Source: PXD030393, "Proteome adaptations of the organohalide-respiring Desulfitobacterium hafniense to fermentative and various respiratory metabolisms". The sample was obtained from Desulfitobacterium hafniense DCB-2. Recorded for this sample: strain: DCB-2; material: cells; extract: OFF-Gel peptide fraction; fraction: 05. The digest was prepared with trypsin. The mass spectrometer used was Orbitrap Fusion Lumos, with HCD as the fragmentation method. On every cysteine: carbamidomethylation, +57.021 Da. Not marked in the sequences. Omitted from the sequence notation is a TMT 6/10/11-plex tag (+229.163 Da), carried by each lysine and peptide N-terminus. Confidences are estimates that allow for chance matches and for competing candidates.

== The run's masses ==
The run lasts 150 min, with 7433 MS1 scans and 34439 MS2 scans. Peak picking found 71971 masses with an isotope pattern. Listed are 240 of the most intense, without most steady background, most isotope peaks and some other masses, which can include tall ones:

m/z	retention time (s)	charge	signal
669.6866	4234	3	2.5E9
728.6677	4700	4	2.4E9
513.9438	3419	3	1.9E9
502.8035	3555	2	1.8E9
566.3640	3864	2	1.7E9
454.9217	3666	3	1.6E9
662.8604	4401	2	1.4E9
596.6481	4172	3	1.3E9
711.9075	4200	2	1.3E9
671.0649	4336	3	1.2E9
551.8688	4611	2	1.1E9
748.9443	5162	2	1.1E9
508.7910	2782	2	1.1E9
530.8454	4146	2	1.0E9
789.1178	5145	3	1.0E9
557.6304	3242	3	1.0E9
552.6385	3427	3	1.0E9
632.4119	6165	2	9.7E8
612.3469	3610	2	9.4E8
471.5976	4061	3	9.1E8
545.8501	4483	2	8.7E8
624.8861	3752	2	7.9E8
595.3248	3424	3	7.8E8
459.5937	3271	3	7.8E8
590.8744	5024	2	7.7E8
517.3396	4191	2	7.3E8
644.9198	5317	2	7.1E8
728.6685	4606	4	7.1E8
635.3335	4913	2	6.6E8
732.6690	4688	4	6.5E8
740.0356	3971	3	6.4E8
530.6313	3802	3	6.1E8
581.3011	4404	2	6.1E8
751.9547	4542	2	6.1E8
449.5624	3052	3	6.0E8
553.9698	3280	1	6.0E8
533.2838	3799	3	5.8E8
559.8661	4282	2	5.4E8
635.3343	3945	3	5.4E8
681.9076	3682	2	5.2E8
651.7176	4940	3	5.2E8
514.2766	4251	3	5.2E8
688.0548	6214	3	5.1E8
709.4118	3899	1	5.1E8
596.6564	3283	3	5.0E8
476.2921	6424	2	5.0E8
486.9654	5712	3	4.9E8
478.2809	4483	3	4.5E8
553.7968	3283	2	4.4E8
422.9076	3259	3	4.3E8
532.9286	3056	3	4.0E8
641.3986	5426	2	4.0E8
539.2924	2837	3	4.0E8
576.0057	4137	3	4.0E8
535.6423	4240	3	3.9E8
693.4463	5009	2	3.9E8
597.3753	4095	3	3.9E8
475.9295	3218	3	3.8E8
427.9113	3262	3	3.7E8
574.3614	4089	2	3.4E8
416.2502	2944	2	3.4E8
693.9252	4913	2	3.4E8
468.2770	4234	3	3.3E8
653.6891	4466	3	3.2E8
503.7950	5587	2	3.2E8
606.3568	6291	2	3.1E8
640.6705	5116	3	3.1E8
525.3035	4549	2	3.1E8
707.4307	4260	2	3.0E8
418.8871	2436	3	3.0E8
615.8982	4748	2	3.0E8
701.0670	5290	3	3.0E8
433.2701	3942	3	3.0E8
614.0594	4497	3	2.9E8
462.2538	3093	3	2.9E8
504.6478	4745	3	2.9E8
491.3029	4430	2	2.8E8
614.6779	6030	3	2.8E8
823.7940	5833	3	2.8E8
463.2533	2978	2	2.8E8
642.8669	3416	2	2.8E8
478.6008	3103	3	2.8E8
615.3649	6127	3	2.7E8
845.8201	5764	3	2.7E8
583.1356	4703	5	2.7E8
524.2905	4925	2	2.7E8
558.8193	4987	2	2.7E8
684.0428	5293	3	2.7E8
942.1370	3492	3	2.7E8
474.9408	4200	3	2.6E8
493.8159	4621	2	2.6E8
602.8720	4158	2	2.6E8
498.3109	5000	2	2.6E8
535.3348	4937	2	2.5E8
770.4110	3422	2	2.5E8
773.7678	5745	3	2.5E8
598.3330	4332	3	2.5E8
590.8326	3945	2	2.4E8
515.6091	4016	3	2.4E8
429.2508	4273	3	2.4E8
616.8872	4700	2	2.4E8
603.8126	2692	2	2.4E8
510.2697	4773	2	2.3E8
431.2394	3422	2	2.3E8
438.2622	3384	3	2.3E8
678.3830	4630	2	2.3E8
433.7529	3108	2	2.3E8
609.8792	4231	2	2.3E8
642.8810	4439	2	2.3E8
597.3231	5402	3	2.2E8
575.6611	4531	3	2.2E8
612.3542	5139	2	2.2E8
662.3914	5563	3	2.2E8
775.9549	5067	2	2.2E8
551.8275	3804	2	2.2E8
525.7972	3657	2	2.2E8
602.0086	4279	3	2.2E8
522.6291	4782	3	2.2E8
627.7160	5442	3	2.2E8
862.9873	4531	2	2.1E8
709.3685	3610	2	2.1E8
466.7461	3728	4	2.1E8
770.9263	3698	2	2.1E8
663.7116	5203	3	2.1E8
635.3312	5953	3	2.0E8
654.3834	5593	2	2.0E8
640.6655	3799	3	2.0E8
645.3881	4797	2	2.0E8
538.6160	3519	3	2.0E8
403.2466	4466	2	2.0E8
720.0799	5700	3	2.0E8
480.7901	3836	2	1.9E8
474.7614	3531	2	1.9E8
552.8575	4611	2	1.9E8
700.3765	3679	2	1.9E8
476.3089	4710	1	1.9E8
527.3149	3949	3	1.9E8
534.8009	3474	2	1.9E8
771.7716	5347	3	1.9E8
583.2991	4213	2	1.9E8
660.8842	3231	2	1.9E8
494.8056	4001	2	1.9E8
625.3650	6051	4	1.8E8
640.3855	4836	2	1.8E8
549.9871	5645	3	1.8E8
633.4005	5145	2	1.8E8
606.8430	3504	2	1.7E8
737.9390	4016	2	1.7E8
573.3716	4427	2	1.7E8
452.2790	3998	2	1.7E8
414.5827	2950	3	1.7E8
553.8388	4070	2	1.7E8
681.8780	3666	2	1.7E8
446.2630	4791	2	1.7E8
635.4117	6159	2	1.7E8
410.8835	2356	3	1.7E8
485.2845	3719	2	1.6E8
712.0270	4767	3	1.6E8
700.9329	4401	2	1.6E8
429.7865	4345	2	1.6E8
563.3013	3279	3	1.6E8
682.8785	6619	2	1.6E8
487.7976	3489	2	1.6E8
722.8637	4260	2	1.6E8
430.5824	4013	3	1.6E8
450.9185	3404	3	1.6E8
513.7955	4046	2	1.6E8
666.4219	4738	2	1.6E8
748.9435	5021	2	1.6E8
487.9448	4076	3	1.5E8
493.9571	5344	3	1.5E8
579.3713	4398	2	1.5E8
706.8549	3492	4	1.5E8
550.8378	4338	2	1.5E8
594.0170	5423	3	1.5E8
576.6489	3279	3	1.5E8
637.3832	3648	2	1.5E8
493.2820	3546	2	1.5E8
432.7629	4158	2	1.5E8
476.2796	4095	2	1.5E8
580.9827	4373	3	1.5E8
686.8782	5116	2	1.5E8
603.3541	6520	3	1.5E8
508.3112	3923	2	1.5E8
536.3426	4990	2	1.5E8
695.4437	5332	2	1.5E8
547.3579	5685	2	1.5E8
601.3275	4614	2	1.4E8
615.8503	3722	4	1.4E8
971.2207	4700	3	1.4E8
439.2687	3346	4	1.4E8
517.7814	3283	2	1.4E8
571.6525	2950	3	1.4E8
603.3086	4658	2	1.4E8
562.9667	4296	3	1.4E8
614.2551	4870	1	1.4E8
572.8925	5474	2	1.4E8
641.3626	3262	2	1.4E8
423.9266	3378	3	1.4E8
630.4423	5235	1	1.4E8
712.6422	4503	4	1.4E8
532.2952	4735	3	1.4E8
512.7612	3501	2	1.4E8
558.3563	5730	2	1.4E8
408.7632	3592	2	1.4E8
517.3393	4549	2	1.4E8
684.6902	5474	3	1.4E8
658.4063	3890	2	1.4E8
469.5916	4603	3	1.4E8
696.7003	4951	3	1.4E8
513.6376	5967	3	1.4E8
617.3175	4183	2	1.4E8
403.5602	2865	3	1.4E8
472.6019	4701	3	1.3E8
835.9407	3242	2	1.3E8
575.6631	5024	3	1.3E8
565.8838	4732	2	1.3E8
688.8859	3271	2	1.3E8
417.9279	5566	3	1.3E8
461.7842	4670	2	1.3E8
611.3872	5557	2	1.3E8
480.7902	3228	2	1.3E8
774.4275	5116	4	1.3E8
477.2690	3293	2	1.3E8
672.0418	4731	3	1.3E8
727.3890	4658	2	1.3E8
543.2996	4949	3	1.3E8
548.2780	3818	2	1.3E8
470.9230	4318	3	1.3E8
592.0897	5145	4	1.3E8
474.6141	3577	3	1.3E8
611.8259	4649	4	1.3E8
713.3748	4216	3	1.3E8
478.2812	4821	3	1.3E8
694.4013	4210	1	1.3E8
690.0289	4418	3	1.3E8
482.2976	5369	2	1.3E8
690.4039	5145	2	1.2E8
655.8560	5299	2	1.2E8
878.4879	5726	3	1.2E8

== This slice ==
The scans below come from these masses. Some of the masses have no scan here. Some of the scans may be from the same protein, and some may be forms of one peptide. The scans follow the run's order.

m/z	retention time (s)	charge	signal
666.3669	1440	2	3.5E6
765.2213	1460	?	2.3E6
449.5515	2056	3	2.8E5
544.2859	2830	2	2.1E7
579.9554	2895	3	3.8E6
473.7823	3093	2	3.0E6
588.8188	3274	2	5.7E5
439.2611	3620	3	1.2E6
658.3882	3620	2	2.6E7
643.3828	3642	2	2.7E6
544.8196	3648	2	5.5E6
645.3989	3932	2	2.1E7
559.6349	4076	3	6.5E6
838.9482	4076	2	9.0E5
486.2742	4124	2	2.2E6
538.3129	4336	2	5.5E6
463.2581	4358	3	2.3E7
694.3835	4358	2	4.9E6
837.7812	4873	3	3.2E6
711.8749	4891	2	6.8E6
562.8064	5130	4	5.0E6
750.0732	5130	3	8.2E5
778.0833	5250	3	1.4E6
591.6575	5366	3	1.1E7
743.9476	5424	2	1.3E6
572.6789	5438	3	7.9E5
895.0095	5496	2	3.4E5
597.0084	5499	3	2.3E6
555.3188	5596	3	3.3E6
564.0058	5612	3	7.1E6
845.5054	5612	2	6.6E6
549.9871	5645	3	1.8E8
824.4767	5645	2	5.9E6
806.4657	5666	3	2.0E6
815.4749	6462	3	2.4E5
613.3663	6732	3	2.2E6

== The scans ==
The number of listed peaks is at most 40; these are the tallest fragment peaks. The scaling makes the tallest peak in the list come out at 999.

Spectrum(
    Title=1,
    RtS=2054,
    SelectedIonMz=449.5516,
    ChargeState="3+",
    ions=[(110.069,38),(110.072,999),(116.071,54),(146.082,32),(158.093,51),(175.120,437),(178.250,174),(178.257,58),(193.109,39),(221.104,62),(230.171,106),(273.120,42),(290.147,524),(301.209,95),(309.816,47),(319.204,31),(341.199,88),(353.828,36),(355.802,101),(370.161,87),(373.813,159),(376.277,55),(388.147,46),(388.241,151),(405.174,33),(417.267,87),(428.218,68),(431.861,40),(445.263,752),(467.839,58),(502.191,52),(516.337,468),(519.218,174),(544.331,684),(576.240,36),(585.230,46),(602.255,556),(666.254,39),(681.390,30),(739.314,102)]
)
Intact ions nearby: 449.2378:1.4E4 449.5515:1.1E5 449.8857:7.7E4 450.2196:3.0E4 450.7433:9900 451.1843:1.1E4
Proposed peptide: ASGVHM[Oxidation]NN[Deamidated]DR
Probability correct: 0.99
Lower-ranked matches: none found
Source protein: ABC transporter related (Dhaf_2830, B8FXD5)
Peaks accounted for:
Imm-H 110.072
y1-NH3 158.093
y1 175.120
intact tag 230.171
y2-NH3 273.120
y2 290.147
b1 301.209
b5 2+ 341.199
y3-NH3 388.147
b2 388.241
y3 405.174
a3 417.267
precursor-CH4SO 3+ 428.218
b3 445.263
y4-NH3 502.191
a4 516.337
y4 519.218
b4 544.331
y5-CH4SO 602.255
y5 666.254
b5 681.390
y6-CH4SO 739.314

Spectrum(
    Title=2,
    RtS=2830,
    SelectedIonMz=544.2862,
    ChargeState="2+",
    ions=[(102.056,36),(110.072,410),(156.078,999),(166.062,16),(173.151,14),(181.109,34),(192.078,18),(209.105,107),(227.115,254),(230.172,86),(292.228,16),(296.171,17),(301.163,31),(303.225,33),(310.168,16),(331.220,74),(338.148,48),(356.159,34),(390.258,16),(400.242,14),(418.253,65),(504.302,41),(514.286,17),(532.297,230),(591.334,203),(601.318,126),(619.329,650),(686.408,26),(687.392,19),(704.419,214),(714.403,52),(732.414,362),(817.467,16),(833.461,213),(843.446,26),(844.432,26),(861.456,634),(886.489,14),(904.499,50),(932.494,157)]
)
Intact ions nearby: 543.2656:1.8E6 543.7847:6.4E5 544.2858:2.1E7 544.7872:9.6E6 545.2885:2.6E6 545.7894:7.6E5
Proposed peptide: TSNSLEAH
Probability correct: 0.99
Lower-ranked matches: none found
Source protein: Pyruvate, phosphate dikinase (Dhaf_4251, B8FUI7)
Peaks accounted for:
Imm-E 102.056
Imm-H 110.072
y1 156.078
y2-H2O 209.105
y2 227.115
intact tag 230.172
a1 303.225
b1 331.220
y3-H2O 338.148
y3 356.159
a2 390.258
b2-H2O 400.242
b2 418.253
a3 504.302
b3-H2O 514.286
b3 532.297
a4 591.334
b4-H2O 601.318
b4 619.329
a5 704.419
b5-H2O 714.403
b5 732.414
a6 833.461
b6-H2O 843.446
b6-NH3 844.432
b6 861.456
a7 904.499
b7 932.494

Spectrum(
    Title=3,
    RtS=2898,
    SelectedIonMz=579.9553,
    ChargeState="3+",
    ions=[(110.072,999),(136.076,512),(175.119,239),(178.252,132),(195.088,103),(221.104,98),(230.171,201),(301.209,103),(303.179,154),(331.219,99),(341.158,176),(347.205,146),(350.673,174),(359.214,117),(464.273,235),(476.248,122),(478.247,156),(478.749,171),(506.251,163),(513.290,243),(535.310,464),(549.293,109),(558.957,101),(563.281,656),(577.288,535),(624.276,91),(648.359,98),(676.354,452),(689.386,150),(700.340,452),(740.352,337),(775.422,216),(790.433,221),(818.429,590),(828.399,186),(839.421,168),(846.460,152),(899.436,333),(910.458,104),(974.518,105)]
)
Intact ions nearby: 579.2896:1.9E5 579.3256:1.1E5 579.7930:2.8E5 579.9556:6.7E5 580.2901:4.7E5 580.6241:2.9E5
Proposed peptide: EM[Oxidation]AYVAQHSETAR
Probability correct: 0.99
Lower-ranked matches: none found
Source protein: ABC transporter related (Dhaf_0345, B8G1N9)
Peaks accounted for:
Imm-H 110.072
Imm-Y 136.076
y1 175.119
intact tag 230.171
a1 331.219
y3 347.205
y6 2+ 350.673
b1 359.214
y4 476.248
b2 506.251
b3-CH4SO 513.290
a3 549.293
y5 563.281
b3 577.288
b4-CH4SO 676.354
y6 700.340
b4 740.352
b5-CH4SO 775.422
y7 828.399
b5 839.421
b6-CH4SO 846.460
y8 899.436
b6 910.458
b7-CH4SO 974.518

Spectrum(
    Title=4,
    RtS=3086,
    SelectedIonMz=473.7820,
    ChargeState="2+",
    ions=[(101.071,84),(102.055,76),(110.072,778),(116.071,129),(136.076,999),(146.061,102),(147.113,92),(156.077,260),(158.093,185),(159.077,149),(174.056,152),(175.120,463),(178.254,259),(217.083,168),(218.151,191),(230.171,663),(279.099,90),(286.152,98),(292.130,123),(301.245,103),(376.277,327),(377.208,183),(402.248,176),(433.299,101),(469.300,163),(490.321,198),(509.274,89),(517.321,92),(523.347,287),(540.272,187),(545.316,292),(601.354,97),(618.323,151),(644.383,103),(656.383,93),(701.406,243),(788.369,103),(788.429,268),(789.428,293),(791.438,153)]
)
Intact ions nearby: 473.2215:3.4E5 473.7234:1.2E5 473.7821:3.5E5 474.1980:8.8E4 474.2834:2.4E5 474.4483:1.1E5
Proposed peptide: VSEVGAR
Probability correct: 0.98
Lower-ranked matches: none found
Source protein: Flagellar biosynthesis protein FlhA (flhA, B8FTQ1)
Peaks accounted for:
Imm-E 102.055
y1-NH3 158.093
y1 175.120
intact tag 230.171
y3-NH3 286.152
a1 301.245
y4 402.248
a3 517.321
b3 545.316
y6 618.323
b4 644.383
b5 701.406

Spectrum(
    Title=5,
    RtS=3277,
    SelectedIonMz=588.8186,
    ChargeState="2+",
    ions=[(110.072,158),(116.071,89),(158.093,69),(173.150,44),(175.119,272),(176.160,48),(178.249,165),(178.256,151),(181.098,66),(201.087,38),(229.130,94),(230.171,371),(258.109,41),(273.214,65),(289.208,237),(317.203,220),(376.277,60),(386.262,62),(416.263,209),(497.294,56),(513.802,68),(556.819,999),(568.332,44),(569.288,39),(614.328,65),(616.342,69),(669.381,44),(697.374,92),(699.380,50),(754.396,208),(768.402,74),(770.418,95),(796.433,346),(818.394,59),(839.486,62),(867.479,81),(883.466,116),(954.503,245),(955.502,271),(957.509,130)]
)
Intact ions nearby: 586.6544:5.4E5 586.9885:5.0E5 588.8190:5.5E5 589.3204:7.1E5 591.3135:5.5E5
Proposed peptide: SPM[Oxidation]AEGLAR
Probability correct: 0.99
Lower-ranked matches: none found
Source protein: Protein tyrosine phosphatase (Dhaf_4829, B8FZ72)
Peaks accounted for:
y1-NH3 158.093
y1 175.119
y2-NH3 229.130
intact tag 230.171
int. AEG 258.109
a1 289.208
b1 317.203
a2 386.262
y4 416.263
b3-CH4SO 497.294
precursor-CH4SO 2+ 556.819
b4-CH4SO 568.332
y6 616.342
b5-CH4SO 697.374
y7-CH4SO 699.380
b6-CH4SO 754.396
y8-CH4SO 796.433
b6 818.394
b7-CH4SO 867.479

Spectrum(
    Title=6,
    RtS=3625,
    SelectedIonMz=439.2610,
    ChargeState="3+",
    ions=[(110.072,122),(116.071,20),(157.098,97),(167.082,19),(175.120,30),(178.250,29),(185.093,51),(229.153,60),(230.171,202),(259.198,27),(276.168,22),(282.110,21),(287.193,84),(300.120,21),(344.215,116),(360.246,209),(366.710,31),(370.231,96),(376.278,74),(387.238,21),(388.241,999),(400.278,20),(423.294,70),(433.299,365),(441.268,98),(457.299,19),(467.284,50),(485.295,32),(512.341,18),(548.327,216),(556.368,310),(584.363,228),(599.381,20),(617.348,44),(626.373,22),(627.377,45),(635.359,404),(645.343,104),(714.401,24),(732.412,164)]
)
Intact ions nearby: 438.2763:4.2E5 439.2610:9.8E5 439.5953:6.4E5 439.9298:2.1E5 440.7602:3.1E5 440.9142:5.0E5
Proposed peptide: GTPVPSDGK
Probability correct: 0.99
Lower-ranked matches: none found
Source protein: Uncharacterized protein (Dhaf_3035, B8FZZ7)
Peaks accounted for:
int. PS-CO 157.098
int. PS-H2O 167.082
int. PS 185.093
intact tag 230.171
a1 259.198
int. PSD-H2O 282.110
b1 287.193
int. PSD 300.120
a2 360.246
y5 2+ 366.710
b2-H2O 370.231
y1 376.278
b2 388.241
y2 433.299
a3 457.299
b3-H2O 467.284
b3 485.295
y3 548.327
a4 556.368
b4 584.363
y4-H2O 617.348
y4 635.359
y5-H2O 714.401
y5 732.412

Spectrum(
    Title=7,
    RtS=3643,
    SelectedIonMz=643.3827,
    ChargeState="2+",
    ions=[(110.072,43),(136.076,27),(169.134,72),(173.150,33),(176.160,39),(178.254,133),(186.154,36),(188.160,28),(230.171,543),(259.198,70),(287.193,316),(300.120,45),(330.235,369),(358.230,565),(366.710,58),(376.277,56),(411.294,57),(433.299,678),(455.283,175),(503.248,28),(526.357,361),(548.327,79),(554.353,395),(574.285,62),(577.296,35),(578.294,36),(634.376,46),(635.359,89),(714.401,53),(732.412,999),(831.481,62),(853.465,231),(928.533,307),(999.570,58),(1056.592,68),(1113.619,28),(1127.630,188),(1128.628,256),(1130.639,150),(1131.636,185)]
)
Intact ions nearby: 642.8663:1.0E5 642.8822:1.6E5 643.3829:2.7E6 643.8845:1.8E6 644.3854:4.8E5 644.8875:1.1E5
Proposed peptide: GAPVPSDGK
Probability correct: 0.99
Lower-ranked matches: none found
Source protein: Uncharacterized protein (Dhaf_3035, B8FZZ7)
Peaks accounted for:
intact tag 230.171
a1 259.198
b1 287.193
int. PSD 300.120
a2 330.235
b2 358.230
y5 2+ 366.710
y1 376.277
y2 433.299
b3 455.283
a4 526.357
y3 548.327
b4 554.353
precursor-H2O 2+ 634.376
y4 635.359
y5-H2O 714.401
y5 732.412
y6 831.481
b7 853.465
y7 928.533
y8 999.570

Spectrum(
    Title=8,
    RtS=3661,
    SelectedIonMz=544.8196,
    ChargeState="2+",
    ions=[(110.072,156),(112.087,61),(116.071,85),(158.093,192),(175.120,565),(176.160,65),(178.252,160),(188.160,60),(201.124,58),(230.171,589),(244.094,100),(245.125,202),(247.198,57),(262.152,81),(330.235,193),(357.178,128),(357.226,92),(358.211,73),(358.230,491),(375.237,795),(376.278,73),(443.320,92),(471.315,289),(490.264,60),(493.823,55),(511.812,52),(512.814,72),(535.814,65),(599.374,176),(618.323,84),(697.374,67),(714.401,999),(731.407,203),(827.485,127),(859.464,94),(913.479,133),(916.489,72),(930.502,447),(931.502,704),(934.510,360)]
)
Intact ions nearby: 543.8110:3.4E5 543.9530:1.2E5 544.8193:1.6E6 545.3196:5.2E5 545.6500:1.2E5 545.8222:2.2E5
Proposed peptide: QIQDLSR
Probability correct: 0.99
Lower-ranked matches: none found
Source protein: DEAD/DEAH box helicase domain protein (Dhaf_2927, B8FYM7)
Peaks accounted for:
Imm-R-NH3 112.087
y1-NH3 158.093
y1 175.120
int. LS 201.124
intact tag 230.171
int. QD 244.094
y2-NH3 245.125
y2 262.152
a1 330.235
int. IQD 357.178
y3-H2O 357.226
y3-NH3 358.211
b1 358.230
y3 375.237
a2 443.320
b2 471.315
y4 490.264
precursor-H2O 2+ 535.814
b3 599.374
y5 618.323
b4-NH3 697.374
b4 714.401
y6 731.407
b5 827.485

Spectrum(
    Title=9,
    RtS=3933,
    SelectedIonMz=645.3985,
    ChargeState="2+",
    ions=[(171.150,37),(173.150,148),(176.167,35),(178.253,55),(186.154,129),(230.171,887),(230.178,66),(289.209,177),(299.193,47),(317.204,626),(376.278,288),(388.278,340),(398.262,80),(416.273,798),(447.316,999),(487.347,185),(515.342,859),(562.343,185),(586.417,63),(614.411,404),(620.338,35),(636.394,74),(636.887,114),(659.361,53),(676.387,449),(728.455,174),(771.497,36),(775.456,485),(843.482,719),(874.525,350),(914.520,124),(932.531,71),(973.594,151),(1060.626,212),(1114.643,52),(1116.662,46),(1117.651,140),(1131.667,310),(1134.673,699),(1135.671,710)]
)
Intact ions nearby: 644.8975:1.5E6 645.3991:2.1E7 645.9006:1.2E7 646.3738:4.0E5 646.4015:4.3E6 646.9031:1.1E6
Proposed peptide: SVVVNDAK
Probability correct: 0.99
Lower-ranked matches: none found
Source protein: Sulfite reductase, dissimilatory-type beta subunit (Dhaf_0253, B8G0Q2)
Peaks accounted for:
intact tag 230.171
a1 289.209
b1 317.204
y1 376.278
a2 388.278
b2-H2O 398.262
b2 416.273
y2 447.316
a3 487.347
b3 515.342
y3 562.343
a4 586.417
b4 614.411
precursor-H2O 2+ 636.394
precursor-NH3 2+ 636.887
y4-NH3 659.361
y4 676.387
b5 728.455
y5 775.456
b6 843.482
y6 874.525
b7 914.520
y7 973.594

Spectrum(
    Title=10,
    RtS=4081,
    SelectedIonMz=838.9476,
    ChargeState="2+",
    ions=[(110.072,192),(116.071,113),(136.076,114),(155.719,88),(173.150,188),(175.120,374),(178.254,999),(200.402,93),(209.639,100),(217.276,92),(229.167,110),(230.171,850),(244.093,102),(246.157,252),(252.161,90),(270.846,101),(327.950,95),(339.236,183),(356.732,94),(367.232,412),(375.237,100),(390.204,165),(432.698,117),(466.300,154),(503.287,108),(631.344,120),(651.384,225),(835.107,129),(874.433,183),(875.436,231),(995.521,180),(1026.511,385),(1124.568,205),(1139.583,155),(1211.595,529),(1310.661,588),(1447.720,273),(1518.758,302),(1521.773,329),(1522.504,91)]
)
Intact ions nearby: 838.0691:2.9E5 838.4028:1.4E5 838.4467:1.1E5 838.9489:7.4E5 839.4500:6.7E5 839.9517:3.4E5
Proposed peptide: HVSESGAELYSIR
Probability correct: 0.99
Lower-ranked matches: none found
Source protein: Sulfite reductase, dissimilatory-type beta subunit (Dhaf_0253, B8G0Q2)
Peaks accounted for:
Imm-H 110.072
Imm-Y 136.076
y1 175.120
intact tag 230.171
a1 339.236
b1 367.232
y3 375.237
b2 466.300
y5 651.384
y9 995.521
b8 1026.511
y10 1124.568
y11 1211.595
y12 1310.661

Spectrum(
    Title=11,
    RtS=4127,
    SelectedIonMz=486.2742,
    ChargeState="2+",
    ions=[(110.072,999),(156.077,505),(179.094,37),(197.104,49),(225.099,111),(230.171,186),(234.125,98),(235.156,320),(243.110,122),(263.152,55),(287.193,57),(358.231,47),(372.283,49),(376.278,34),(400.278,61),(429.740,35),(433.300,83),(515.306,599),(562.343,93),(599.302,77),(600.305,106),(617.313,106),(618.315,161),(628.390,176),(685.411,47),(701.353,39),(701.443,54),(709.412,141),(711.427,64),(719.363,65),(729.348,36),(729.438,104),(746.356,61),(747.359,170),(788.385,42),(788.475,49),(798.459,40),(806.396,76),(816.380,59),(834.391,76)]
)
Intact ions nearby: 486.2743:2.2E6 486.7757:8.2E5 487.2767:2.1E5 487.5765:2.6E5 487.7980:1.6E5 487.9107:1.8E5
Proposed peptide: GIDLTSH
Probability correct: 0.99
Lower-ranked matches: none found
Source protein: Protein tyrosine phosphatase (Dhaf_4829, B8FZ72)
Peaks accounted for:
Imm-H 110.072
y1 156.077
y2-H2O 225.099
intact tag 230.171
y2 243.110
b1 287.193
a2 372.283
b2 400.278
b3 515.306
b4 628.390
a5 701.443
b5-H2O 711.427
b5 729.438
b6-H2O 798.459

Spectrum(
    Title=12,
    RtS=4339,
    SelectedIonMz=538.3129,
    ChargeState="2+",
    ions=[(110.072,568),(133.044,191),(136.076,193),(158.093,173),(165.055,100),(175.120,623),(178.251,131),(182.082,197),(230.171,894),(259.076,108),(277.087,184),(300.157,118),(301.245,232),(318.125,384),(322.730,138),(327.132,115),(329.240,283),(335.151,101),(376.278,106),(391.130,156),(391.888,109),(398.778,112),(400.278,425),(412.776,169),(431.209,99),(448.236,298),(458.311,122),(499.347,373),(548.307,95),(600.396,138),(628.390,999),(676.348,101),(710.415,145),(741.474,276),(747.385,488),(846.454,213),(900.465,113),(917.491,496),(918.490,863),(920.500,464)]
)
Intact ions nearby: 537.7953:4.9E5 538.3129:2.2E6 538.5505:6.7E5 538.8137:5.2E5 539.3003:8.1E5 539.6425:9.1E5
Proposed peptide: VAVELCR
Probability correct: 0.99
Lower-ranked matches: none found
Source protein: Pyruvate, phosphate dikinase (Dhaf_4251, B8FUI7)
Peaks accounted for:
Imm-C(cam) 133.044
y1-NH3 158.093
y1 175.120
intact tag 230.171
int. AVE 300.157
a1 301.245
y2-NH3 318.125
b1 329.240
y2 335.151
b2 400.278
y3-NH3 431.209
y3 448.236
b3 499.347
a4 600.396
b4 628.390
y5 676.348
b5 741.474
y6 747.385

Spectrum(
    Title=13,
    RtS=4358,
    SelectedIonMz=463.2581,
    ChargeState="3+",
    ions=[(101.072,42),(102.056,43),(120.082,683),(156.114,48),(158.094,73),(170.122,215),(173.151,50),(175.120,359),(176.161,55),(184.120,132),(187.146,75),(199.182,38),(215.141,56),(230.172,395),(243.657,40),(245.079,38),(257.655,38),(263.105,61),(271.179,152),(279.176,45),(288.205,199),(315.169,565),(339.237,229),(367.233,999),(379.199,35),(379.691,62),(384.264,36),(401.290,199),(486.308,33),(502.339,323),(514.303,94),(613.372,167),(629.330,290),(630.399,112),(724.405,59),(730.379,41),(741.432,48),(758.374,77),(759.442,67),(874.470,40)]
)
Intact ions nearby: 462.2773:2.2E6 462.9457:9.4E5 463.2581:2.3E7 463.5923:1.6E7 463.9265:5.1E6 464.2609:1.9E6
Proposed peptide: HFDEQTLLR
Probability correct: 0.99
Lower-ranked matches: none found
Source protein: Glutamyl-tRNA(Gln) amidotransferase subunit A (gatA, B8FXM3)
Peaks accounted for:
Imm-Q 101.072
Imm-E 102.056
Imm-F 120.082
y1-NH3 158.094
y1 175.120
b1 2+ 184.120
int. TL-CO 187.146
int. TL 215.141
intact tag 230.172
int. DE 245.079
b2 2+ 257.655
int. FD 263.105
y2-NH3 271.179
y2 288.205
b3 2+ 315.169
a1 339.237
b1 367.233
b4 2+ 379.691
y3-NH3 384.264
y3 401.290
a2 486.308
y4 502.339
b2 514.303
y5-NH3 613.372
b3 629.330
y5 630.399
a4 730.379
y6-H2O 741.432
b4 758.374
y6 759.442
y7 874.470

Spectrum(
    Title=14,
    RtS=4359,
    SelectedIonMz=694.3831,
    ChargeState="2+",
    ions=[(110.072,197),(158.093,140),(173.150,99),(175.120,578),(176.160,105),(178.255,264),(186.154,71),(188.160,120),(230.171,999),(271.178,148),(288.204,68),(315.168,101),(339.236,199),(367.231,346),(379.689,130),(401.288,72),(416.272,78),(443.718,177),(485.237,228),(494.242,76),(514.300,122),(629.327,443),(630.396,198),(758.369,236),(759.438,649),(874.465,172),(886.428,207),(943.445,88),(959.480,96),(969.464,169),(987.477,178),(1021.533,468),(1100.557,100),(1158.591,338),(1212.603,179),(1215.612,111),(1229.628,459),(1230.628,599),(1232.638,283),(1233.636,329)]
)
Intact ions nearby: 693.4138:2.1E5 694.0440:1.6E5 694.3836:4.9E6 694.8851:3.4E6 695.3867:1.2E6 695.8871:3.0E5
Same neutral mass as scan 13, in a different charge state and at about the same time. Shared peaks include scan 13's b4, b4 2+, y1, y2, y3, y5, y6 and y7.
Proposed peptide: HFDEQTLLR
Probability correct: 0.99
Lower-ranked matches: none found
Source protein: Glutamyl-tRNA(Gln) amidotransferase subunit A (gatA, B8FXM3)
Peaks accounted for:
Imm-H 110.072
y1-NH3 158.093
y1 175.120
intact tag 230.171
y2-NH3 271.178
y2 288.204
a1 339.236
b1 367.231
b4 2+ 379.689
y3 401.288
b5 2+ 443.718
b6-H2O 2+ 485.237
b6 2+ 494.242
b2 514.300
b3 629.327
y5 630.396
b4 758.369
y6 759.438
y7 874.465
b5 886.428
a6 959.480
b6-H2O 969.464
b6 987.477
y8 1021.533
b7 1100.557

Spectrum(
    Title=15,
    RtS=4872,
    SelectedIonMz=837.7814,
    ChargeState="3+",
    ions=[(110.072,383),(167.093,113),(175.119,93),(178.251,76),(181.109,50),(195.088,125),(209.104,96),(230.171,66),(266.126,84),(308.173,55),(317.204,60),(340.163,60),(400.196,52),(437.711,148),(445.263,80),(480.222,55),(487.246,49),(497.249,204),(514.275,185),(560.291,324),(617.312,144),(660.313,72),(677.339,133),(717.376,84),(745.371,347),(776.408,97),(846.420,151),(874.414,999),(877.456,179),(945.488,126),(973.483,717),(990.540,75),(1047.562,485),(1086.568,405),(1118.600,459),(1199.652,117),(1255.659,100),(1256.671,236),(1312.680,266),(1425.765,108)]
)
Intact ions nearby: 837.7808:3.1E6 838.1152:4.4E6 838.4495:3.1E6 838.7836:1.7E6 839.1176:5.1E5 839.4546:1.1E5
Proposed peptide: SQDGQEVIIGHAGLTVYPNQR
Probability correct: 0.99
Lower-ranked matches: none found
Source protein: GCN5-related N-acetyltransferase (Dhaf_1377, B8G2B5)
Peaks accounted for:
Imm-H 110.072
int. GH-CO 167.093
y1 175.119
int. HA-CO 181.109
int. GH 195.088
int. HA 209.104
intact tag 230.171
int. GHA 266.126
int. IGH 308.173
b1 317.204
int. PNQ 340.163
y3-NH3 400.196
b2 445.263
y4-NH3 497.249
y4 514.275
b3 560.291
b4 617.312
y5-NH3 660.313
y5 677.339
a5 717.376
b5 745.371
y6 776.408
a6 846.420
b6 874.414
y7 877.456
a7 945.488
b7 973.483
y8 990.540
y9 1047.562
b8 1086.568
y10 1118.600
b9 1199.652
y11 1255.659
b10 1256.671
y12 1312.680
y13 1425.765

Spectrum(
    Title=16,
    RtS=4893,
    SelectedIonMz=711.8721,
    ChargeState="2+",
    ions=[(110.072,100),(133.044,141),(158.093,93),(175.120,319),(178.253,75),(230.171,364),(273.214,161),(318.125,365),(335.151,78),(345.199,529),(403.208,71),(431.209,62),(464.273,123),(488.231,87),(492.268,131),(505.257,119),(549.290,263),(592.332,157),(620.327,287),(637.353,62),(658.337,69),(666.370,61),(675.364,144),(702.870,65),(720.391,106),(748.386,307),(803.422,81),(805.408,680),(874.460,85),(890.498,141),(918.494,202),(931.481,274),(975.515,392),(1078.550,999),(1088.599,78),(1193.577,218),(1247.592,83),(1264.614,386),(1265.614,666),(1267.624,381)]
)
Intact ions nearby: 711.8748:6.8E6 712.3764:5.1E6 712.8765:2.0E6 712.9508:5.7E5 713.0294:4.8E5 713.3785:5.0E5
Proposed peptide: DFGAQGIGLCR
Probability correct: 0.99
Lower-ranked matches: none found
Source protein: Pyruvate, phosphate dikinase (Dhaf_4251, B8FUI7)
Peaks accounted for:
Imm-C(cam) 133.044
y1-NH3 158.093
y1 175.120
intact tag 230.171
y2-NH3 318.125
y2 335.151
b1 345.199
y3-NH3 431.209
a2 464.273
y4-NH3 488.231
b2 492.268
y4 505.257
b3 549.290
a4 592.332
b4 620.327
y6-NH3 658.337
y6 675.364
precursor-H2O 2+ 702.870
a5 720.391
b5 748.386
y7 803.422
b6 805.408
y8 874.460
a7 890.498
b7 918.494
y9 931.481
b8 975.515
y10 1078.550
b9 1088.599

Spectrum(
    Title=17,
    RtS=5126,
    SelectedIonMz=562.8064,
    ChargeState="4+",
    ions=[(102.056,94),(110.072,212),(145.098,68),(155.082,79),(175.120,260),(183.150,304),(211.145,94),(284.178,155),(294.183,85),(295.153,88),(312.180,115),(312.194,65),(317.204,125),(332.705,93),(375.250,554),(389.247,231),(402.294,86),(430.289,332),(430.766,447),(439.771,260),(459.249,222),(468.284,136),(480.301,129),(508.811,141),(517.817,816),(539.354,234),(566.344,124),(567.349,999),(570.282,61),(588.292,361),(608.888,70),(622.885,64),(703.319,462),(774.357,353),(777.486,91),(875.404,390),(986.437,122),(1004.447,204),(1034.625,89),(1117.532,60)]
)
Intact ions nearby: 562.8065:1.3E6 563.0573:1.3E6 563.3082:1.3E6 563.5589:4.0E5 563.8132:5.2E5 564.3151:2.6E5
Proposed peptide: SLHPITVGPLETADEFHR
Probability correct: 0.99
Lower-ranked matches: none found
Source protein: Uncharacterized protein (Dhaf_3035, B8FZZ7)
Peaks accounted for:
Imm-E 102.056
Imm-H 110.072
int. GP 155.082
y1 175.120
int. PI-CO 183.150
int. PI 211.145
b3 2+ 284.178
int. PIT-H2O 294.183
y2-NH3 295.153
y2 312.180
int. PIT 312.194
b1 317.204
b4 2+ 332.705
b5 2+ 389.247
a2 402.294
b2 430.289
b6-H2O 2+ 430.766
b6 2+ 439.771
y3 459.249
int. PITVG 468.284
b7-H2O 2+ 480.301
b8-H2O 2+ 508.811
b8 2+ 517.817
a3 539.354
b9 2+ 566.344
b3 567.349
y4-H2O 570.282
y4 588.292
b10 2+ 622.885
y5 703.319
y6 774.357
b5 777.486
y7 875.404
y8-H2O 986.437
y8 1004.447
b8 1034.625
y9 1117.532

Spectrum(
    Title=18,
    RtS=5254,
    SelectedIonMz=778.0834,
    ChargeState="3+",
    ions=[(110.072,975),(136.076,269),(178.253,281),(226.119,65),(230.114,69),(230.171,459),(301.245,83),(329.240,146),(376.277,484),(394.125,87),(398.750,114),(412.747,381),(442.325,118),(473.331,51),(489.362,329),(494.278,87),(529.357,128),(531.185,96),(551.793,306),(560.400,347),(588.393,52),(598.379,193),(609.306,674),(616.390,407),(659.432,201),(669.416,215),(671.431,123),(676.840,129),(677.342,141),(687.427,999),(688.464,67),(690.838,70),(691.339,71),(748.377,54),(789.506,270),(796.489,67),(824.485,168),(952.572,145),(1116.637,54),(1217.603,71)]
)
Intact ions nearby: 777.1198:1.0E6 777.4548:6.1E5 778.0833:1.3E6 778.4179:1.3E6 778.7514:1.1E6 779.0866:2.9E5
Proposed peptide: VLSSAHYDDYYTQALK
Probability correct: 0.99
Lower-ranked matches: none found
Source protein: Glutamyl-tRNA(Gln) amidotransferase subunit A (gatA, B8FXM3)
Peaks accounted for:
Imm-H 110.072
Imm-Y 136.076
int. TQ 230.114
intact tag 230.171
a1 301.245
b1 329.240
y1 376.277
int. YDD 394.125
b6 2+ 412.747
b2 442.325
y2 489.362
b7 2+ 494.278
b3 529.357
int. HYDD 531.185
b8 2+ 551.793
y3 560.400
a4 588.393
b4-H2O 598.379
b9 2+ 609.306
b4 616.390
a5 659.432
b5-H2O 669.416
y4-NH3 671.431
b5 687.427
y4 688.464
b10 2+ 690.838
b10 2+ iso1 691.339
y5 789.506
a6 796.489
b6 824.485
y6 952.572
b9 1217.603

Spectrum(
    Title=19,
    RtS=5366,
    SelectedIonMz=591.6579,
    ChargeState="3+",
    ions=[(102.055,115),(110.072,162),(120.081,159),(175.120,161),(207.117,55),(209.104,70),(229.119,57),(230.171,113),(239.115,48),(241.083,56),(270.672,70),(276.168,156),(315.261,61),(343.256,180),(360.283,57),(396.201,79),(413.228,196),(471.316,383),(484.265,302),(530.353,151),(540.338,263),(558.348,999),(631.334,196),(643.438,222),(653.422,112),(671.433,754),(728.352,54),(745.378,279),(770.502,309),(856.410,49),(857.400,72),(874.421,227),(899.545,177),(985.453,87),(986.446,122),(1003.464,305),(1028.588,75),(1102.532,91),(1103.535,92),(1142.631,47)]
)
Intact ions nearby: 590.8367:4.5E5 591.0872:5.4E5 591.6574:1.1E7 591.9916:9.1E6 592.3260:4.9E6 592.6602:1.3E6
Proposed peptide: LQSLVEENFAHTR
Probability correct: 0.99
Lower-ranked matches: none found
Source protein: Uncharacterized protein (Dhaf_3035, B8FZZ7)
Peaks accounted for:
Imm-E 102.055
Imm-H 110.072
Imm-F 120.081
y1 175.120
y3 2+ 207.117
int. AH 209.104
int. VE 229.119
intact tag 230.171
int. HT 239.115
y2 276.168
a1 315.261
b1 343.256
y3-NH3 396.201
y3 413.228
b2 471.316
y4 484.265
a3 530.353
b3-H2O 540.338
b3 558.348
y5 631.334
a4 643.438
b4-H2O 653.422
b4 671.433
y6-NH3 728.352
y6 745.378
b5 770.502
y7-H2O 856.410
y7-NH3 857.400
y7 874.421
b6 899.545
y8-H2O 985.453
y8-NH3 986.446
y8 1003.464
b7 1028.588
y9 1102.532
y9 iso1 1103.535
b8 1142.631

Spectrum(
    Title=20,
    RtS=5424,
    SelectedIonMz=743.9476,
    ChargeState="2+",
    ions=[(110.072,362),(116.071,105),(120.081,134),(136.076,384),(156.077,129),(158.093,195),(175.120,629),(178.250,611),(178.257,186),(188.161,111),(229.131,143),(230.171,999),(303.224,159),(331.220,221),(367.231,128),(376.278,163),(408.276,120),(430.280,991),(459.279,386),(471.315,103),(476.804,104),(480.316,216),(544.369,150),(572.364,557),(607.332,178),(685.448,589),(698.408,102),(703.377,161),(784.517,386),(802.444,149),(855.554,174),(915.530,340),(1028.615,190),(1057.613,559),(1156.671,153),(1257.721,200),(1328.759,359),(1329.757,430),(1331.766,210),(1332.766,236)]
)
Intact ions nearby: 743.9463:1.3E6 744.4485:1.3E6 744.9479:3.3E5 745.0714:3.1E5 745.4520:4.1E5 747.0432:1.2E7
Proposed peptide: TQLLVASDLAAR
Probability correct: 0.99
Lower-ranked matches: none found
Source protein: DEAD/DEAH box helicase domain protein (Dhaf_2927, B8FYM7)
Peaks accounted for:
y1-NH3 158.093
y1 175.120
y2-NH3 229.131
intact tag 230.171
a1 303.224
b1 331.220
y4 430.280
b2 459.279
a3 544.369
b3 572.364
b4 685.448
y7 703.377
b5 784.517
y8 802.444
b6 855.554
y9 915.530
y10 1028.615
b8 1057.613
y11 1156.671

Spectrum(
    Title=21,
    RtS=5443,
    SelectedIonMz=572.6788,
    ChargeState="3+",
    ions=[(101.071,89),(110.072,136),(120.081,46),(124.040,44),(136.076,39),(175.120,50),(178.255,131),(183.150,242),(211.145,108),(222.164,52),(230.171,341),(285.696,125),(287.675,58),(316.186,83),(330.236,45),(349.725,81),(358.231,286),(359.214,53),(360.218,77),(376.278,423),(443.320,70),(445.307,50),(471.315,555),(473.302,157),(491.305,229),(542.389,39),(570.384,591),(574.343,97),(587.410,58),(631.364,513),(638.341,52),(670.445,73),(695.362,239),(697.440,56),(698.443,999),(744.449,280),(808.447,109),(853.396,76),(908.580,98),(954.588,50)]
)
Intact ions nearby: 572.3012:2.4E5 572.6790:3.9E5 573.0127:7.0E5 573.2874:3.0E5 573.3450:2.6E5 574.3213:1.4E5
Proposed peptide: QIVQPLLGM[Oxidation]DK
Probability correct: 0.99
Lower-ranked matches: none found
Source protein: Flagellar biosynthesis protein FlhA (flhA, B8FTQ1)
Peaks accounted for:
Imm-Q 101.071
int. PL-CO 183.150
int. PL 211.145
intact tag 230.171
a1 330.236
b1 358.231
y1 376.278
a2 443.320
b2 471.315
y2 491.305
a3 542.389
b3 570.384
y3-CH4SO 574.343
y4-CH4SO 631.364
y3 638.341
a4 670.445
y4 695.362
b4 698.443
y5-CH4SO 744.449
y5 808.447
b6 908.580
y7-CH4SO 954.588

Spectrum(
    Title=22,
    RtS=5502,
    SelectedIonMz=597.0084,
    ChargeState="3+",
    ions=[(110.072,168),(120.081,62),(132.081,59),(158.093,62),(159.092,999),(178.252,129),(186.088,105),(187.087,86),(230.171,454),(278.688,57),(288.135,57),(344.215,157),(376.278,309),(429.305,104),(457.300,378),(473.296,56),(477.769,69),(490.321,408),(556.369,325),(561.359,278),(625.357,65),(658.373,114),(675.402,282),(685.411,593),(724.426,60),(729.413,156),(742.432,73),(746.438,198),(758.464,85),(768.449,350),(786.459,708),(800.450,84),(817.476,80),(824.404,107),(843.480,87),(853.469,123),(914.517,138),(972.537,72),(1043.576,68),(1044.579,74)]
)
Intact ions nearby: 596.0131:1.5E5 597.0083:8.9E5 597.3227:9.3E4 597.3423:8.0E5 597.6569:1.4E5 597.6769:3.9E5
Proposed peptide: NIVETWAANANK
Probability correct: 0.99
Lower-ranked matches: none found
Source protein: Sulfite reductase, dissimilatory-type beta subunit (Dhaf_0253, B8G0Q2)
Peaks accounted for:
int. AN-CO 158.093
Imm-W 159.092
int. AN 186.088
intact tag 230.171
int. TW 288.135
b1 344.215
y1 376.278
a2 429.305
b2 457.300
y2-NH3 473.296
y2 490.321
b3 556.369
y3 561.359
y4-NH3 658.373
y4 675.402
b4 685.411
y5-NH3 729.413
y5 746.438
a5 758.464
b5-H2O 768.449
b5 786.459
y6-NH3 800.450
y6 817.476
b6 972.537
b7 1043.576
b7 iso1 1044.579

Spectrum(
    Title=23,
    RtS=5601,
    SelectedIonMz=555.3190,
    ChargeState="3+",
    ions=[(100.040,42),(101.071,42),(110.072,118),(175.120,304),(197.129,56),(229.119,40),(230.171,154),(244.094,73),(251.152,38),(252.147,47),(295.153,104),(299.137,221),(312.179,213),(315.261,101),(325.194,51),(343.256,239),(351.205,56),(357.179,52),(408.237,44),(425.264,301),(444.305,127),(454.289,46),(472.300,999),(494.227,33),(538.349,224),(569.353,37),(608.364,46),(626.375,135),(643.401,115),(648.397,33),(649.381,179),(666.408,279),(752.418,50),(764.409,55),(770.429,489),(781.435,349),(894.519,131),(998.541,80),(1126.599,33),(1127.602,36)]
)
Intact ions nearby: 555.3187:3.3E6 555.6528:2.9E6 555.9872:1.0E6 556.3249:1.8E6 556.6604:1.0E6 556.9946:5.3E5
Proposed peptide: no confident match

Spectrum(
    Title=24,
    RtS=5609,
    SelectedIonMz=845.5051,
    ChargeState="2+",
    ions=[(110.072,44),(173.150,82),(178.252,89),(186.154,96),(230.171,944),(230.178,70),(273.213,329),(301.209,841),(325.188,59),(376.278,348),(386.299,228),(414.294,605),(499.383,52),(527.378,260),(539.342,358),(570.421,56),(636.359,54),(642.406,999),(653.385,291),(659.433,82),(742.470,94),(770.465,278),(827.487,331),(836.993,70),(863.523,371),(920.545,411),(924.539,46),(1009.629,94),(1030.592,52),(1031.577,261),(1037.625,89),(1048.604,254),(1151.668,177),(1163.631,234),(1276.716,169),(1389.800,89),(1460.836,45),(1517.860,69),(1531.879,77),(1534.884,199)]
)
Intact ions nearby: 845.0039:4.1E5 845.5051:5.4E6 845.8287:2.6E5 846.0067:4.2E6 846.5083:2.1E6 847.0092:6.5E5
Proposed peptide: AILDQGPLNYK
Probability correct: 0.99
Lower-ranked matches: none found
Source protein: Sulfite reductase, dissimilatory-type beta subunit (Dhaf_0253, B8G0Q2)
Peaks accounted for:
intact tag 230.171
a1 273.213
b1 301.209
int. PLN 325.188
y1 376.278
a2 386.299
b2 414.294
a3 499.383
b3 527.378
y2 539.342
y3-NH3 636.359
b4 642.406
y3 653.385
a5 742.470
b5 770.465
b6 827.487
precursor-NH3 2+ 836.993
y5 863.523
y6 920.545
b7 924.539
a8 1009.629
y7-NH3 1031.577
b8 1037.625
y7 1048.604
b9 1151.668
y8 1163.631
y9 1276.716
y10 1389.800

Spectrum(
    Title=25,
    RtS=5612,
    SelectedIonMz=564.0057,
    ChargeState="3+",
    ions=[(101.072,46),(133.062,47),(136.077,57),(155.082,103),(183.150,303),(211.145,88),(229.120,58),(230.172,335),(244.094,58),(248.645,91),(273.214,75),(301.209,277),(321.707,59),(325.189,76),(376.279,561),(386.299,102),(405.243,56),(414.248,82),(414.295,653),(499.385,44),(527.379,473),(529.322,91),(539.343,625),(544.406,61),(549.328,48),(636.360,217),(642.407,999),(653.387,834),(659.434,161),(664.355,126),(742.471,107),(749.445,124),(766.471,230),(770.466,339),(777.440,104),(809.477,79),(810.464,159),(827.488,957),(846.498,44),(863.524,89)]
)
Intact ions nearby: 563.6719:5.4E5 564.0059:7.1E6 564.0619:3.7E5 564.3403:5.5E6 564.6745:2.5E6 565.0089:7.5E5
The same neutral mass as scan 24, at another charge and at about the same time. Recurring here: that scan's b3, b4, b5, b6, y1, y2, y3 and y5.
Proposed peptide: AILDQGPLNYK
Probability correct: 0.99
Lower-ranked matches: none found
Source protein: Sulfite reductase, dissimilatory-type beta subunit (Dhaf_0253, B8G0Q2)
Peaks accounted for:
Imm-Q 101.072
Imm-Y 136.077
int. GP 155.082
int. PL-CO 183.150
int. PL 211.145
int. LD 229.120
intact tag 230.172
int. DQ 244.094
a1 273.214
b1 301.209
int. PLN 325.189
y1 376.279
a2 386.299
b2 414.295
a3 499.385
b3 527.379
y2 539.343
y3-NH3 636.360
b4 642.407
y3 653.387
a5 742.471
y4-NH3 749.445
y4 766.471
b5 770.466
b6-H2O 809.477
b6-NH3 810.464
b6 827.488
y5-NH3 846.498
y5 863.524

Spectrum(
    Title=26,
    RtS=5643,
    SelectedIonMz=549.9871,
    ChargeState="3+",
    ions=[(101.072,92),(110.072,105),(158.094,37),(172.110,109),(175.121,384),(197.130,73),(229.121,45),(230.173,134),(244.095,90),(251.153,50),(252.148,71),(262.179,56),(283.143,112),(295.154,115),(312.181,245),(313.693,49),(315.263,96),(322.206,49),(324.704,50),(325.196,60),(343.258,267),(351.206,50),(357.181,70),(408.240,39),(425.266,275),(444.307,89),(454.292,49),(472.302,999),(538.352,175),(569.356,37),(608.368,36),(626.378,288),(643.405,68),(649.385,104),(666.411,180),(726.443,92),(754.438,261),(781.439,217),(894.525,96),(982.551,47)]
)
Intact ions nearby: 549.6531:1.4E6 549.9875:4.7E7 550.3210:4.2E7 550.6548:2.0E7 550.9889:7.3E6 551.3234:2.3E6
Proposed peptide: IEPGQLDQLLHR
Probability correct: 0.99
Lower-ranked matches: none found
Source protein: Pyruvate, phosphate dikinase (Dhaf_4251, B8FUI7)
Peaks accounted for:
Imm-Q 101.072
Imm-H 110.072
y1-NH3 158.094
y1 175.121
int. LD 229.121
intact tag 230.173
int. DQ 244.095
int. LH 251.153
int. PGQ 283.143
y2-NH3 295.154
y2 312.181
a1 315.263
y5-NH3 2+ 325.196
b1 343.258
int. QLD 357.181
y3-NH3 408.240
y3 425.266
a2 444.307
b2-H2O 454.292
b2 472.302
y4 538.352
b3 569.356
b4-H2O 608.368
b4 626.378
y5-NH3 649.385
y5 666.411
a5 726.443
b5 754.438
y6 781.439
y7 894.525
b7 982.551

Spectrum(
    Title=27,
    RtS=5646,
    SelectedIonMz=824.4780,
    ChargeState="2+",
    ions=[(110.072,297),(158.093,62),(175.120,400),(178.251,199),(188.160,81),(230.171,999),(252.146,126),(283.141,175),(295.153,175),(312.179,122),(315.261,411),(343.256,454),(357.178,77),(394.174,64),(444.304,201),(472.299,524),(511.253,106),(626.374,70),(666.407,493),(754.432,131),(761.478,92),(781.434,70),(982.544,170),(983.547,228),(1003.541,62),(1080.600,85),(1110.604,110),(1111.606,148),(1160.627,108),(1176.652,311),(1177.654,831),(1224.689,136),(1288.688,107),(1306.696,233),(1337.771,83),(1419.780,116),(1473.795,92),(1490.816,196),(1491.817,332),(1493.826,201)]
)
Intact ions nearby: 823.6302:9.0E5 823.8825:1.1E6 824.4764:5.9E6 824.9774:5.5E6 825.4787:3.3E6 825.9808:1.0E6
The same neutral mass as scan 26, at another charge and at about the same time. Shared peaks include scan 26's b2, b4, b5, b7, y1, y2, y5 and y6.
Proposed peptide: IEPGQLDQLLHR
Probability correct: 0.99
Lower-ranked matches: none found
Source protein: Pyruvate, phosphate dikinase (Dhaf_4251, B8FUI7)
Peaks accounted for:
Imm-H 110.072
y1-NH3 158.093
y1 175.120
intact tag 230.171
int. PGQ 283.141
y2-NH3 295.153
y2 312.179
a1 315.261
b1 343.256
int. QLD 357.178
a2 444.304
b2 472.299
int. PGQLD 511.253
b4 626.374
y5 666.407
b5 754.432
y6 781.434
b7 982.544
b8 1110.604
b8 iso1 1111.606
y10 1176.652

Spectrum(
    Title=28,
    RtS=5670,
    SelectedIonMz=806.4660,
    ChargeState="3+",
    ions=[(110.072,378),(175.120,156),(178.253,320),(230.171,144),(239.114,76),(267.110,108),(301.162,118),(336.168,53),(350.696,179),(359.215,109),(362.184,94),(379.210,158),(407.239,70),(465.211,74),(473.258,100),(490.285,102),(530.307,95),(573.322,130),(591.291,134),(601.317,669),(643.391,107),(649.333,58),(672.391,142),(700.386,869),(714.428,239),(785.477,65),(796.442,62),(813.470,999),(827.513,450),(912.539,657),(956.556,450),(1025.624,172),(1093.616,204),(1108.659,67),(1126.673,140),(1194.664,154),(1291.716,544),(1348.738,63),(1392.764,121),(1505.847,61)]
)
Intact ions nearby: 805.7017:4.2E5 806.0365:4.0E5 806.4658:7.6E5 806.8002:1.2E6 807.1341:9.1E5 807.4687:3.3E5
Proposed peptide: ENQVLVLTPTHELALQVQR
Probability correct: 0.99
Lower-ranked matches: none found
Source protein: DEAD/DEAH box helicase domain protein (Dhaf_2927, B8FYM7)
Peaks accounted for:
Imm-H 110.072
y1 175.120
intact tag 230.171
int. TH 239.114
int. HE 267.110
int. PTH 336.168
b1 359.215
int. PTHE 465.211
b2 473.258
y4 530.307
a3 573.322
b3 601.317
y5 643.391
int. PTHELA 649.333
a4 672.391
b4 700.386
y6 714.428
a5 785.477
b5-NH3 796.442
b5 813.470
y7 827.513
b6 912.539
y8 956.556
b7 1025.624
y9 1093.616
b8-H2O 1108.659
b8 1126.673
y10 1194.664
y11 1291.716
y12 1392.764
y13 1505.847

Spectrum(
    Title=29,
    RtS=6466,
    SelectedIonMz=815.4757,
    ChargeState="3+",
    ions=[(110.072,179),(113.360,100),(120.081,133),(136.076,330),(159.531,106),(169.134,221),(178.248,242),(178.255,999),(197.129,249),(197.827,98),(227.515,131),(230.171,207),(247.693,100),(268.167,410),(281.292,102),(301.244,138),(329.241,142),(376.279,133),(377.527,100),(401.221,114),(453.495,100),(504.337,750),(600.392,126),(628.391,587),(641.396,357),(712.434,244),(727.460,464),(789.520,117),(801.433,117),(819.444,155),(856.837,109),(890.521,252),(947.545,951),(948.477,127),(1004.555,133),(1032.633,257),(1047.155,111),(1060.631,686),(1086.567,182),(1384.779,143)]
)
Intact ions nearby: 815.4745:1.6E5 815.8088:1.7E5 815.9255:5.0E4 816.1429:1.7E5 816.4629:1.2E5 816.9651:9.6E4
Proposed peptide: VIGEVYGIPVAIEYAHGAK
Probability correct: 0.99
Lower-ranked matches: none found
Source protein: ABC transporter related (Dhaf_0345, B8G1N9)
Peaks accounted for:
Imm-H 110.072
Imm-Y 136.076
int. PV-CO 169.134
int. PV 197.129
intact tag 230.171
int. GIP 268.167
a1 301.244
b1 329.241
y1 376.279
y3 504.337
a4 600.392
b4 628.391
y4 641.396
y5 712.434
b5 727.460
b6 890.521
b7 947.545
a8 1032.633
b8 1060.631
y11 1384.779

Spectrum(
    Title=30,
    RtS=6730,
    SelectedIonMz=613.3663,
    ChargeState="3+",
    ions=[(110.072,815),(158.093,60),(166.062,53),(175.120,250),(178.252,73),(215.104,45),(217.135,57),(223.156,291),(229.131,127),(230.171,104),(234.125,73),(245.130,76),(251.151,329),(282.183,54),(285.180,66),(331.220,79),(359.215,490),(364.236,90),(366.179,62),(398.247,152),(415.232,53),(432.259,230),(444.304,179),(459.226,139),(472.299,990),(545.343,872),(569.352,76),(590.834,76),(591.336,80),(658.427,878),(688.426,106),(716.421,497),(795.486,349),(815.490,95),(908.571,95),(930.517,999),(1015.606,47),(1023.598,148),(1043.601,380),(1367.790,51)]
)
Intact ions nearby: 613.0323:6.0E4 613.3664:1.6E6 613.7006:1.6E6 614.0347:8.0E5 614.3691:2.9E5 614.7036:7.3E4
Proposed peptide: EIPFVDLHIISVAR
Probability correct: 0.99
Lower-ranked matches: none found
Source protein: UspA domain protein (Dhaf_1164, B8G108)
Peaks accounted for:
Imm-H 110.072
y1-NH3 158.093
y1 175.120
int. VD 215.104
int. PF-CO 217.135
int. LH-CO 223.156
y2-NH3 229.131
intact tag 230.171
int. PF 245.130
int. LH 251.151
a1 331.220
b1 359.215
int. LHI 364.236
int. DLH 366.179
y7 2+ 398.247
y4-NH3 415.232
y4 432.259
a2 444.304
int. PFVD 459.226
b2 472.299
y5 545.343
b3 569.352
b8 2+ 590.834
b8 2+ iso1 591.336
y6 658.427
a4 688.426
b4 716.421
y7 795.486
b5 815.490
y8 908.571
b6 930.517
a7 1015.606
y9 1023.598
b7 1043.601

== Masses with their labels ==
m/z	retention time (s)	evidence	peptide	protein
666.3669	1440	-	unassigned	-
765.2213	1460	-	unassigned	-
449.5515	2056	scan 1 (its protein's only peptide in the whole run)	ASGVHM[Oxidation]NN[Deamidated]DR	ABC transporter related (B8FXD5) (rests on one peptide)
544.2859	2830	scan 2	TSNSLEAH	Pyruvate, phosphate dikinase (B8FUI7)
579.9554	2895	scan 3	EM[Oxidation]AYVAQHSETAR	ABC transporter related (B8G1N9)
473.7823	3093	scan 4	VSEVGAR	flhA
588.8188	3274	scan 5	SPM[Oxidation]AEGLAR	Protein tyrosine phosphatase (B8FZ72)
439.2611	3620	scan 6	GTPVPSDGK	Uncharacterized protein (B8FZZ7)
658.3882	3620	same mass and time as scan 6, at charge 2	GTPVPSDGK	Uncharacterized protein (B8FZZ7)
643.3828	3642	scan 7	GAPVPSDGK	Uncharacterized protein (B8FZZ7)
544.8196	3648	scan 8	QIQDLSR	DEAD/DEAH box helicase domain protein (B8FYM7)
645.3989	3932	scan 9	SVVVNDAK	Sulfite reductase, dissimilatory-type beta subunit (B8G0Q2)
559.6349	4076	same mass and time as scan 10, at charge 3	HVSESGAELYSIR	Sulfite reductase, dissimilatory-type beta subunit (B8G0Q2)
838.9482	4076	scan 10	HVSESGAELYSIR	Sulfite reductase, dissimilatory-type beta subunit (B8G0Q2)
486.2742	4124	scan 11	GIDLTSH	Protein tyrosine phosphatase (B8FZ72)
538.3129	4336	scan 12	VAVELCR	Pyruvate, phosphate dikinase (B8FUI7)
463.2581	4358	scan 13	HFDEQTLLR	gatA
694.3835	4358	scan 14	HFDEQTLLR	gatA
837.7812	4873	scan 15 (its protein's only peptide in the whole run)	SQDGQEVIIGHAGLTVYPNQR	GCN5-related N-acetyltransferase (B8G2B5) (rests on one peptide)
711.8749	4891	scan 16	DFGAQGIGLCR	Pyruvate, phosphate dikinase (B8FUI7)
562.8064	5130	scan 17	SLHPITVGPLETADEFHR	Uncharacterized protein (B8FZZ7)
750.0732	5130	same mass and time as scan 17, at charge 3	SLHPITVGPLETADEFHR	Uncharacterized protein (B8FZZ7)
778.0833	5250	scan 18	VLSSAHYDDYYTQALK	gatA
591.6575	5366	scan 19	LQSLVEENFAHTR	Uncharacterized protein (B8FZZ7)
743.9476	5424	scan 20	TQLLVASDLAAR	DEAD/DEAH box helicase domain protein (B8FYM7)
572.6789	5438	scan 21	QIVQPLLGM[Oxidation]DK	flhA
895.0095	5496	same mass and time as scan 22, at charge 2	NIVETWAANANK	Sulfite reductase, dissimilatory-type beta subunit (B8G0Q2)
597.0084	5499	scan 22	NIVETWAANANK	Sulfite reductase, dissimilatory-type beta subunit (B8G0Q2)
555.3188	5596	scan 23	unassigned	-
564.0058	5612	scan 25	AILDQGPLNYK	Sulfite reductase, dissimilatory-type beta subunit (B8G0Q2)
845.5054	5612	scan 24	AILDQGPLNYK	Sulfite reductase, dissimilatory-type beta subunit (B8G0Q2)
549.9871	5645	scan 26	IEPGQLDQLLHR	Pyruvate, phosphate dikinase (B8FUI7)
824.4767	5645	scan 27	IEPGQLDQLLHR	Pyruvate, phosphate dikinase (B8FUI7)
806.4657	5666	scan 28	ENQVLVLTPTHELALQVQR	DEAD/DEAH box helicase domain protein (B8FYM7)
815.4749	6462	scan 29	VIGEVYGIPVAIEYAHGAK	ABC transporter related (B8G1N9)
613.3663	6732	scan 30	EIPFVDLHIISVAR	UspA domain protein (B8G108)

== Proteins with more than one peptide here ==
- Scans 2, 12, 16, 26 and 27: 4 peptides of Pyruvate, phosphate dikinase (Dhaf_4251, B8FUI7). These scans cover residues 308-315, 349-355, 368-379 and 549-559 of its 882 residues.
- Scans 3 and 29: 2 peptides of ABC transporter related (Dhaf_0345, B8G1N9). These scans cover residues 76-88 and 226-244 of its 259 residues.
- Scans 4 and 21: 2 peptides of Flagellar biosynthesis protein FlhA (flhA, B8FTQ1). These scans cover residues 136-142 and 573-583 of its 688 residues.
- Scans 5 and 11: 2 peptides of Protein tyrosine phosphatase (Dhaf_4829, B8FZ72). These scans cover residues 14-22 and 56-62 of its 148 residues.
- Scans 6, 7, 17 and 19: 4 peptides of Uncharacterized protein (Dhaf_3035, B8FZZ7). These scans cover residues 139-147, 157-165, 624-636 and 645-662 of its 676 residues.
- Scans 8, 20 and 28: 3 peptides of DEAD/DEAH box helicase domain protein (Dhaf_2927, B8FYM7). These scans cover residues 76-101 and 299-310 of its 443 residues.
- Scans 9, 10, 22, 24 and 25: 4 peptides of Sulfite reductase, dissimilatory-type beta subunit (Dhaf_0253, B8G0Q2). These scans cover residues 2-12, 39-51, 222-229 and 294-305 of its 352 residues.
- Scans 13, 14 and 18: 2 peptides of Glutamyl-tRNA(Gln) amidotransferase subunit A (gatA, B8FXM3). These scans cover residues 367-382 and 461-469 of its 491 residues.